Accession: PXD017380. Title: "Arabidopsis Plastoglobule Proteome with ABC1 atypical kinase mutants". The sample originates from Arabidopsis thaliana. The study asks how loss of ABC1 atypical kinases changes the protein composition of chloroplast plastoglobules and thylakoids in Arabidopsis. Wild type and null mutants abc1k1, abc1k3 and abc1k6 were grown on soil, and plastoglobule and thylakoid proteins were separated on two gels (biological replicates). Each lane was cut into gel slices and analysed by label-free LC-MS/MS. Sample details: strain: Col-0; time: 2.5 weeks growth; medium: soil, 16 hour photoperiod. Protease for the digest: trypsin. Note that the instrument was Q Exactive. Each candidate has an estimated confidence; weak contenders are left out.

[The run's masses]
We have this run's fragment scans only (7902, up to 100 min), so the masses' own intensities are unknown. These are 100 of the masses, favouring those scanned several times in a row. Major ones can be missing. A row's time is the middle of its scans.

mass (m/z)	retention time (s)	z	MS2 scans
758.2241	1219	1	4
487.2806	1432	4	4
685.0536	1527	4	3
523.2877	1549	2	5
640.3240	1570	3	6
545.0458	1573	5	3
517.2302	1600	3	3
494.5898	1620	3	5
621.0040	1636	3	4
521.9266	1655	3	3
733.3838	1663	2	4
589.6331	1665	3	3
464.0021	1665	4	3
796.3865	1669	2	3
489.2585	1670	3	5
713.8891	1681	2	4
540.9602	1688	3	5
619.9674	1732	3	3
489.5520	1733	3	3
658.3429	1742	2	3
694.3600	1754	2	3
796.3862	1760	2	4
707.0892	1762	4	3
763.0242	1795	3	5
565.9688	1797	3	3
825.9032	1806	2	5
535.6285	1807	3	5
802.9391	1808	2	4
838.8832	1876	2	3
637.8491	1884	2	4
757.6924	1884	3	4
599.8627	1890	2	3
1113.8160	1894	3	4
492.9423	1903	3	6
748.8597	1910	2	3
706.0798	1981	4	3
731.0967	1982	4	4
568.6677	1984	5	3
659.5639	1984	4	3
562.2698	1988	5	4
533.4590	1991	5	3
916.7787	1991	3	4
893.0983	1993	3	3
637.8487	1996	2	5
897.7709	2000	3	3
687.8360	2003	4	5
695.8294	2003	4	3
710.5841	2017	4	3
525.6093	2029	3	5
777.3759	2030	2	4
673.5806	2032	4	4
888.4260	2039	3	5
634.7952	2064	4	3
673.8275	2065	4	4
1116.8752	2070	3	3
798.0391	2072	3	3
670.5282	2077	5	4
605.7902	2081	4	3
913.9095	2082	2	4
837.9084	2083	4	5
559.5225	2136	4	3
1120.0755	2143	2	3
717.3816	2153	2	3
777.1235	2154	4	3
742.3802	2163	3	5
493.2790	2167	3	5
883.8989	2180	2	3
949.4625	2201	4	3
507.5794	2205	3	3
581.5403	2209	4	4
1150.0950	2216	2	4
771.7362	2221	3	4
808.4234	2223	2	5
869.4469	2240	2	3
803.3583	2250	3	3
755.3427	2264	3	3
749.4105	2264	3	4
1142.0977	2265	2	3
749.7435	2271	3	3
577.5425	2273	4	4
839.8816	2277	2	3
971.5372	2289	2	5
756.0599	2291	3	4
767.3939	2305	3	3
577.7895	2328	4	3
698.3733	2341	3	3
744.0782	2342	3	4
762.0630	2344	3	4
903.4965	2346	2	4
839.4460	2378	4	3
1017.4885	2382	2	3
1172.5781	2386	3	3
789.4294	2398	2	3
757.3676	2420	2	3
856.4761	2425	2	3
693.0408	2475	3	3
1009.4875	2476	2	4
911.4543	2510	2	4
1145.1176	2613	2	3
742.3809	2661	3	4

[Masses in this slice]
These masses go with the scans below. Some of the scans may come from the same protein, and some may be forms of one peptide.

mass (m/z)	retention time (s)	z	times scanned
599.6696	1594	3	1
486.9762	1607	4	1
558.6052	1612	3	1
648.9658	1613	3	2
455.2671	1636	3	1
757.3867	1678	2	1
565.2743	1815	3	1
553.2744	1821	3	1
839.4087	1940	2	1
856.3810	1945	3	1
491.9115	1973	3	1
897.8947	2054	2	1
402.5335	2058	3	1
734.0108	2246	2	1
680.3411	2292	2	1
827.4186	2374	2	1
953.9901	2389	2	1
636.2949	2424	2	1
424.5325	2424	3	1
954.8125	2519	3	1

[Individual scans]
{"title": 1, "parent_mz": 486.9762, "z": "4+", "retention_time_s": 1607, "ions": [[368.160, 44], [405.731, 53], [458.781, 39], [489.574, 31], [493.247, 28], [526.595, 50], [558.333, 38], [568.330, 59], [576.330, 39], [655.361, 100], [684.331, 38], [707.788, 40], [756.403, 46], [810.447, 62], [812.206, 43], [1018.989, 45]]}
Candidates:
1) DGIETHLM[Oxidation]M[Oxidation]ETSGHGAVK 60%
Protein: phosphoglucomutase (alpha-D-glucose-1,6-bisphosphate-dependent) (AT9943_LOCUS5174, A0A7G2E3S3), if the peptide is right
Annotated peaks:
- y6, 568.330
- y7, 655.361
- y8, 756.403

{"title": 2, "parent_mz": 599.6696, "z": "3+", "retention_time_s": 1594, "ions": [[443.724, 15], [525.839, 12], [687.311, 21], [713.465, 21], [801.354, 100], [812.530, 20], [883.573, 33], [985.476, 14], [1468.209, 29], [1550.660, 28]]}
Candidates:
1) RSNEAENIAVVEKPLK 90%
Protein: Isoamylase 1, chloroplastic (ISA1, O04196)
Annotated peaks:
- y6, 713.465
- y7, 812.530
- y8, 883.573
- b6, 687.311
- b7, 801.354
- b9, 985.476

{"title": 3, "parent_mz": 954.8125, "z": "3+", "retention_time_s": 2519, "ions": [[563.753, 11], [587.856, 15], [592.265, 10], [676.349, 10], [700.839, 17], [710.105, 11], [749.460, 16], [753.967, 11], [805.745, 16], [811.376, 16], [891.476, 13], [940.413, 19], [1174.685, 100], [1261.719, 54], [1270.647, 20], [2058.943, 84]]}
Candidates:
1) APNGDAWVEANGQQYSPSQIGAFILTK 60%
Protein: Heat shock 70 kDa protein 10, mitochondrial (HSP70-10, Q9LDZ0), if the peptide is right
Annotated peaks:
- y7, 749.460
- y11, 1174.685
- y11(2+), 587.856
- y12, 1261.719
- b8, 811.376
- b9, 940.413

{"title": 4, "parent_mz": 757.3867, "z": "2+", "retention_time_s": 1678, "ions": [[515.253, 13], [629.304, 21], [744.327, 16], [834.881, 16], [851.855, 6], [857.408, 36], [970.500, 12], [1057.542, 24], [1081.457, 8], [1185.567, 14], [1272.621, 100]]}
Candidates:
1) IQSQSIIDNPDQR 99%
Protein: ABC transporter D family member 2, chloroplastic (ABCC2, Q6NLC1)
Annotated peaks:
- y4, 515.253
- y5, 629.304
- y6, 744.327
- y7, 857.408
- y8, 970.500
- y9, 1057.542
- y10, 1185.567
- y11, 1272.621

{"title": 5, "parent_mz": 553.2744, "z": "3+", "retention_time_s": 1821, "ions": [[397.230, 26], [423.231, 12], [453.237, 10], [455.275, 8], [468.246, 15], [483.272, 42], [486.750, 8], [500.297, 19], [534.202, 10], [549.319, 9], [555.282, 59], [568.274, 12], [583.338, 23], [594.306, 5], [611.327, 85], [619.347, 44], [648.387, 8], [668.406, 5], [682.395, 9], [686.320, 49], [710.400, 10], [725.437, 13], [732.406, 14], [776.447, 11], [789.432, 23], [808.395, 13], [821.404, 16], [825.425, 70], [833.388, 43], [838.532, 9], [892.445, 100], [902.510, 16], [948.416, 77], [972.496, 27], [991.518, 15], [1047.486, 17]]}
Candidates:
1) TRPQQVDFMSAYSK 99%
Protein: phosphoglucomutase (alpha-D-glucose-1,6-bisphosphate-dependent) (AT9943_LOCUS5174, A0A7G2E3S3)
Annotated peaks:
- y4, 468.246
- y5, 555.282
- y6, 686.320
- y7, 833.388
- y8, 948.416
- y9, 1047.486
- b4, 483.272
- b5, 611.327
- b6, 710.400
- b7, 825.425
- b8, 972.496
- b8(2+), 486.750
- b5-NH3, 594.306
- b7-NH3, 808.395
- a4, 455.275
- a5, 583.338
- int. PQQVD, 568.274
Further peaks fit a co-eluting peptide: LVASDPVFEK (2+, m/z 552.80): y5 619.347, y7 821.404, y8 892.445, y9 991.518

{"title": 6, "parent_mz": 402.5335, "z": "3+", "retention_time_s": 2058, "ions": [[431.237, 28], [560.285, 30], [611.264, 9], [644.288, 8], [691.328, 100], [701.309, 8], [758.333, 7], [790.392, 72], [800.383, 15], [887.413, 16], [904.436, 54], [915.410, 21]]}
Candidates:
1) GMLNVMEHFK 99%
Protein: Myrosinase 2 (TGG2, Q9C5C2)
Annotated peaks:
- y3, 431.237
- y4, 560.285
- y5, 691.328
- y6, 790.392
- y7, 904.436
- y7-NH3, 887.413

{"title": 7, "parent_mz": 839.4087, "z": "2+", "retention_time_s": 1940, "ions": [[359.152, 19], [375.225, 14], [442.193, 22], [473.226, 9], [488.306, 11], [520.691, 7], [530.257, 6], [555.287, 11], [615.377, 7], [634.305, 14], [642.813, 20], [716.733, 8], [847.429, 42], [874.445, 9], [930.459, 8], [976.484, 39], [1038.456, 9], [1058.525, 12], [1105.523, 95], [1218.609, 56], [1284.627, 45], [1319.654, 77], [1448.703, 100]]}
Candidates:
1) TQETLEEGC[Propionamide]QLIDK 70%
Protein: Succinate dehydrogenase [ubiquinone] flavoprotein subunit 1, mitochondrial (SDH1-1, O82663), if the peptide is right
Annotated peaks:
- y3, 375.225
- y4, 488.306
- y7, 847.429
- y8, 976.484
- y9, 1105.523
- y10, 1218.609
- y11, 1319.654
- y12, 1448.703
- b3, 359.152
- b4-H2O, 442.193
- b5-H2O, 555.287
- int. ETLE, 473.226

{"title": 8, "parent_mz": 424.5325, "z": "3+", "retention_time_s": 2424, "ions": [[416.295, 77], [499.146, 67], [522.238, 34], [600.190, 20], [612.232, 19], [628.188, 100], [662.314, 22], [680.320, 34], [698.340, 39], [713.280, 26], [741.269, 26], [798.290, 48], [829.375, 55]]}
Candidates:
1) DLDVMEELGVK + an aluminium ion in place of three protons (+23.958 Da) (site open) 40%
Protein: Myrosinase 2 (TGG2, Q9C5C2), if the peptide is right
Annotated peaks:
- y4, 416.295
- y6, 698.340
- y7, 829.375
- y9(2+), 522.238
- y6-H2O, 680.320
- int. DVME[Cation:Al], 499.146

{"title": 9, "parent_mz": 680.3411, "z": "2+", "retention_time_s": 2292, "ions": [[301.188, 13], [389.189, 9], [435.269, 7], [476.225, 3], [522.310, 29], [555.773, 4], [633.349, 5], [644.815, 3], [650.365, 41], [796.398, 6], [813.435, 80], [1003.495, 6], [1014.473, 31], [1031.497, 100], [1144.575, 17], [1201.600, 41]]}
Candidates:
1) ASGLW[Dioxidation]YQSFLR 90%
Protein: Myrosinase 2 (TGG2, Q9C5C2)
Annotated peaks:
- y3, 435.269
- y4, 522.310
- y5, 650.365
- y6, 813.435
- y7, 1031.497
- y8, 1144.575
- y9, 1201.600
- y10(2+), 644.815
- y6-NH3, 796.398
- y7-NH3, 1014.473

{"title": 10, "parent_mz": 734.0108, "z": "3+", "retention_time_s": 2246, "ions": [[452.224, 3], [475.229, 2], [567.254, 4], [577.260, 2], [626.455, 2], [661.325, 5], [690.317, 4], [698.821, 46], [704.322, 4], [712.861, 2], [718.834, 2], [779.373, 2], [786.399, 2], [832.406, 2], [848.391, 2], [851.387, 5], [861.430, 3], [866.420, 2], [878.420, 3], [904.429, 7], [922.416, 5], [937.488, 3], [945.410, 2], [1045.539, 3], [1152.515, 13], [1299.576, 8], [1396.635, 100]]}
Candidates:
1) GFSTSGGPIPFTEAFHDYNR 99%
Protein: Myrosinase 2 (TGG2, Q9C5C2)
Annotated peaks:
- y3, 452.224
- y4, 567.254
- y5, 704.322
- y6, 851.387
- y7, 922.416
- y9, 1152.515
- y10, 1299.576
- y11, 1396.635
- y11(2+), 698.821
- y14(2+), 832.406
- y16(2+), 904.429
- y11-NH3(2+), 690.317

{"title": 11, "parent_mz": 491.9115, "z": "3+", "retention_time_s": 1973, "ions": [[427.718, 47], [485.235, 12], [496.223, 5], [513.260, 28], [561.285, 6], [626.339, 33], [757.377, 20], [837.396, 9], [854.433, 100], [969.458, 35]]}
Candidates:
1) IYDIDPMLNSHR 90%
Protein: 1,4-alpha-glucan-branching enzyme 2-1, chloroplastic/amyloplastic (SBE2.1, O23647)
Annotated peaks:
- y4, 513.260
- y5, 626.339
- y6, 757.377
- y7, 854.433
- y7(2+), 427.718
- y8, 969.458
- y8(2+), 485.235
- y4-NH3, 496.223
- y7-NH3, 837.396

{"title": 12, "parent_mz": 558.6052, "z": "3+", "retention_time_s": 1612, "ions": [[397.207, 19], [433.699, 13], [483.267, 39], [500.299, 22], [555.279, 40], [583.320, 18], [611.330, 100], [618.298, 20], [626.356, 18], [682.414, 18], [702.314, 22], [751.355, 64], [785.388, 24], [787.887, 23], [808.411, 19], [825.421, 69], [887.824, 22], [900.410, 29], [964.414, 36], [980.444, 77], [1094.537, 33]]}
Relative to scan 5, the neutral mass is about 15.99 Da heavier. The peaks in common include that scan's b4, b5, b7 and y5. Moved by the same mass: that scan's y6 to 702.314, y8 to 964.414.
Candidates:
1) TRPQQVDFM[Oxidation]SAYSK 99%
Protein: phosphoglucomutase (alpha-D-glucose-1,6-bisphosphate-dependent) (AT9943_LOCUS5174, A0A7G2E3S3)
Annotated peaks:
- y3, 397.207
- y5, 555.279
- y6, 702.314
- y8, 964.414
- b4, 483.267
- b5, 611.330
- b7, 825.421
- y7-CH4SO, 785.388
- y8-CH4SO, 900.410

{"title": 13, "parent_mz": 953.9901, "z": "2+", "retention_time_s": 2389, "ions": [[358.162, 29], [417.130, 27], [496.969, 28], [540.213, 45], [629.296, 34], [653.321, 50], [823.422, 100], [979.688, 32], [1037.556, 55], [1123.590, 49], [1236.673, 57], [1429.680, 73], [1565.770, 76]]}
Candidates:
1) VLEDGDLQTLGIIDYDK 90%
Protein: Carotenoid 9,10(9',10')-cleavage dioxygenase 1 (CCD1, O65572)
Annotated peaks:
- y5, 653.321
- y7, 823.422
- y9, 1037.556
- y14, 1565.770
- int. LED, 358.162

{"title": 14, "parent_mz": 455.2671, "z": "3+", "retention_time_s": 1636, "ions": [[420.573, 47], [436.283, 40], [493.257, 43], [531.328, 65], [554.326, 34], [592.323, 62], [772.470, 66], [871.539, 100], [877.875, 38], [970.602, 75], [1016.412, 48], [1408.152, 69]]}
Candidates:
1) NAAHVVLQDLKR 90%
Protein: Pyridine nucleotide-disulfide oxidoreductase domain-containing protein 2 (At5g49555, A0A178UB47)
Annotated peaks:
- y4, 531.328
- y6, 772.470
- y7, 871.539
- y8, 970.602
- b5, 493.257
- b6, 592.323

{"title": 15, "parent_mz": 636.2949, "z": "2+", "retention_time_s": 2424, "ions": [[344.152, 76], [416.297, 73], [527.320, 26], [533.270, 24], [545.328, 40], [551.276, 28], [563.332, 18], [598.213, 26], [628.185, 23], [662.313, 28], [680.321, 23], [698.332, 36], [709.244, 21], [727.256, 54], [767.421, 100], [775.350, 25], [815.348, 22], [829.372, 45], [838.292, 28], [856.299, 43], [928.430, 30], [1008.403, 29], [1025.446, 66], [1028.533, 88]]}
Candidates:
1) DLDVMEELGVK and an aluminium ion in place of three protons (+23.958 Da), position not fixed by the fragments 90%
Protein: Myrosinase 2 (TGG2, Q9C5C2)
Annotated peaks:
- y5, 545.328
- y6, 698.332
- y7, 829.372
- b6, 727.256
- b7, 856.299
- y5-H2O, 527.320
- y6-H2O, 680.321
- y9-H2O, 1025.446
- b6-H2O, 709.244
- b7-H2O, 838.292
- b9-H2O, 1008.403

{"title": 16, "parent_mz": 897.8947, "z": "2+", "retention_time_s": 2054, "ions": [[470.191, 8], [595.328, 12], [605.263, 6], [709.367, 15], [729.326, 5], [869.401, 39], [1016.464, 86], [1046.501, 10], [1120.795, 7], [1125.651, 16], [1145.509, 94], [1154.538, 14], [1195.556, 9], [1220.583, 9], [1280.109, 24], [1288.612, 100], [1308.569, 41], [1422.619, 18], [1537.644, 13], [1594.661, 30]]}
Candidates:
1) SLGDNYEFC[Carbamidomethyl]NGYTVR 99%
Protein: Myrosinase 2 (TGG2, Q9C5C2)
Annotated peaks:
- y5, 595.328
- y6, 709.367
- y7, 869.401
- y8, 1016.464
- y9, 1145.509
- y10, 1308.569
- y11, 1422.619
- y12, 1537.644
- y13, 1594.661
- b5-NH3, 470.191

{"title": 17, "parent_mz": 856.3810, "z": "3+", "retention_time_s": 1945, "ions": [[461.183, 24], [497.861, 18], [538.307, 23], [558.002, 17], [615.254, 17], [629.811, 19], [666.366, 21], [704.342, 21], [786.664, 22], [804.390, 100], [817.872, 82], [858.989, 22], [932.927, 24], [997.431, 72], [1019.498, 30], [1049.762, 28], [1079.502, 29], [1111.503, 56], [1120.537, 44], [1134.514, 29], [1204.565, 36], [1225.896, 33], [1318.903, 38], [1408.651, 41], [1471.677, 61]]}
Candidates:
1) AM[Oxidation]QNLEETYGFM[Oxidation]TSEHQYISR 90%
Protein: 1,4-alpha-glucan-branching enzyme 2-1, chloroplastic/amyloplastic (SBE2.1, O23647)
Annotated peaks:
- y4, 538.307
- y5, 666.366
- y8, 1019.498
- y9, 1120.537
- y12, 1471.677
- y13(2+), 817.872
- y15(2+), 932.927
- y16(2+), 997.431
- b4, 461.183

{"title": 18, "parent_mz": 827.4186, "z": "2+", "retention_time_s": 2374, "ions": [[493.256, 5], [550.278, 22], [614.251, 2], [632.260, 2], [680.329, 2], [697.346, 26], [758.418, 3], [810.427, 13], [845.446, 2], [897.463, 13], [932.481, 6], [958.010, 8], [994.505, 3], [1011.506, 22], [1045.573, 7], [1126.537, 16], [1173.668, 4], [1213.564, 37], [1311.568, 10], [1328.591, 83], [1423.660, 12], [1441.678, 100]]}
Candidates:
1) IVLDSDNSLFGGFNR 99%
Protein: 1,4-alpha-glucan-branching enzyme 2-1, chloroplastic/amyloplastic (SBE2.1, O23647)
Annotated peaks:
- y4, 493.256
- y5, 550.278
- y6, 697.346
- y7, 810.427
- y8, 897.463
- y9, 1011.506
- y10, 1126.537
- y11, 1213.564
- y12, 1328.591
- y13, 1441.678
- y12-NH3, 1311.568
- y13-H2O, 1423.660
Further peaks fit a co-eluting peptide: IITHPNFNGNTLDNDIMLIKLSSPATLNSR (4+, m/z 828.19): y7 758.418, y9 932.481, y10 1045.573, y11 1173.668

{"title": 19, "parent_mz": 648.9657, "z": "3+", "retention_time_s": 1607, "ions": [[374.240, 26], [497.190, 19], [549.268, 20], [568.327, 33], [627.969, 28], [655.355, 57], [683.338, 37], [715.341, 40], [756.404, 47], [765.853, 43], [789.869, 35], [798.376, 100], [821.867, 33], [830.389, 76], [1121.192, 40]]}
Candidates:
1) DGIETHLM[Oxidation]M[Oxidation]ETSGHGAVK 90%
Protein: phosphoglucomutase (alpha-D-glucose-1,6-bisphosphate-dependent) (AT9943_LOCUS5174, A0A7G2E3S3)
Annotated peaks:
- y4, 374.240
- y6, 568.327
- y7, 655.355
- y8, 756.404
- y13(2+), 715.341
- y14(2+), 765.853
- y15(2+), 830.389
- y13-CH4SO(2+), 683.338
- y15-NH3(2+), 821.867

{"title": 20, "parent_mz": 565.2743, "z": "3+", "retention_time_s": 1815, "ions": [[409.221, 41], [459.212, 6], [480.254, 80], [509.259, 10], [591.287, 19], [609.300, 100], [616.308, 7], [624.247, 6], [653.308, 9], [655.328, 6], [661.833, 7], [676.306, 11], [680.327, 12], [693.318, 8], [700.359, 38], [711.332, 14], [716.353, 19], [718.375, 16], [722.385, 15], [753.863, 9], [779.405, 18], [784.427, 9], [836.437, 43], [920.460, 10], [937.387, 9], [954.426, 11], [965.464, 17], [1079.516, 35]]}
Candidates:
1) EEIDKNEGGLEAFSR 99%
Protein: 1,4-alpha-glucan-branching enzyme 2-1, chloroplastic/amyloplastic (SBE2.1, O23647)
Annotated peaks:
- y3, 409.221
- y4, 480.254
- y5, 609.300
- y6, 722.385
- y7, 779.405
- y8, 836.437
- y9, 965.464
- y10, 1079.516
- y12(2+), 661.833
- y13(2+), 718.375
- y5-H2O, 591.287
- y12-NH3(2+), 653.308
- b6-H2O, 711.332
- b9-H2O, 954.426

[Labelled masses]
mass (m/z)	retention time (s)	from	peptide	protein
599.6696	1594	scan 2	RSNEAENIAVVEKPLK	ISA1
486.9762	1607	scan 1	DGIETHLM[Oxidation]M[Oxidation]ETSGHGAVK (uncertain)	phosphoglucomutase (alpha-D-glucose-1,6-bisphosphate-dependent) (A0A7G2E3S3), if the peptide is right
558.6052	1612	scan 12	TRPQQVDFM[Oxidation]SAYSK	phosphoglucomutase (alpha-D-glucose-1,6-bisphosphate-dependent) (A0A7G2E3S3)
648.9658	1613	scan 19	DGIETHLM[Oxidation]M[Oxidation]ETSGHGAVK	phosphoglucomutase (alpha-D-glucose-1,6-bisphosphate-dependent) (A0A7G2E3S3)
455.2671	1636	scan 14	NAAHVVLQDLKR	Pyridine nucleotide-disulfide oxidoreductase domain-containing protein 2 (A0A178UB47)
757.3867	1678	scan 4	IQSQSIIDNPDQR	ABCC2
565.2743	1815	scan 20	EEIDKNEGGLEAFSR	SBE2.1
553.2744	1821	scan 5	TRPQQVDFMSAYSK	phosphoglucomutase (alpha-D-glucose-1,6-bisphosphate-dependent) (A0A7G2E3S3)
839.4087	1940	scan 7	TQETLEEGC[Propionamide]QLIDK (uncertain)	SDH1-1, if the peptide is right
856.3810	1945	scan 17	AM[Oxidation]QNLEETYGFM[Oxidation]TSEHQYISR	SBE2.1
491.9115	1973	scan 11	IYDIDPMLNSHR	SBE2.1
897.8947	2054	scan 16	SLGDNYEFC[Carbamidomethyl]NGYTVR	TGG2
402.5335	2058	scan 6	GMLNVMEHFK	TGG2
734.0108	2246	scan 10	GFSTSGGPIPFTEAFHDYNR	TGG2
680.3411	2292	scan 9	ASGLW[Dioxidation]YQSFLR	TGG2
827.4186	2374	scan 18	IVLDSDNSLFGGFNR	SBE2.1
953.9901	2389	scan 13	VLEDGDLQTLGIIDYDK	CCD1
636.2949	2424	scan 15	DLDVMEELGVK plus an aluminium ion in place of three protons (+23.958 Da), site not determined	TGG2
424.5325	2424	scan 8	DLDVMEELGVK with an aluminium ion in place of three protons (+23.958 Da) (unlocalised) (only a guess)	TGG2, if the peptide is right
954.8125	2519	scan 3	APNGDAWVEANGQQYSPSQIGAFILTK (uncertain)	HSP70-10, if the peptide is right

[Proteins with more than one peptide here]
- Scans 5, 12 and 19: 2 peptides of phosphoglucomutase (alpha-D-glucose-1,6-bisphosphate-dependent) (AT9943_LOCUS5174, A0A7G2E3S3). These scans cover residues 397-410 and 582-599 of its 783 residues. Scan 1 may belong here too.
- Scans 6, 9, 10, 15 and 16: 5 peptides of Myrosinase 2 (TGG2, Q9C5C2). These scans cover residues 112-122, 409-418, 432-451, 480-494 and 513-523 of its 547 residues. Scan 8 may belong here too.
- Scans 11, 17, 18 and 20: 4 peptides of 1,4-alpha-glucan-branching enzyme 2-1, chloroplastic/amyloplastic (SBE2.1, O23647). These scans cover residues 160-171, 186-200, 725-745 and 787-801 of its 858 residues.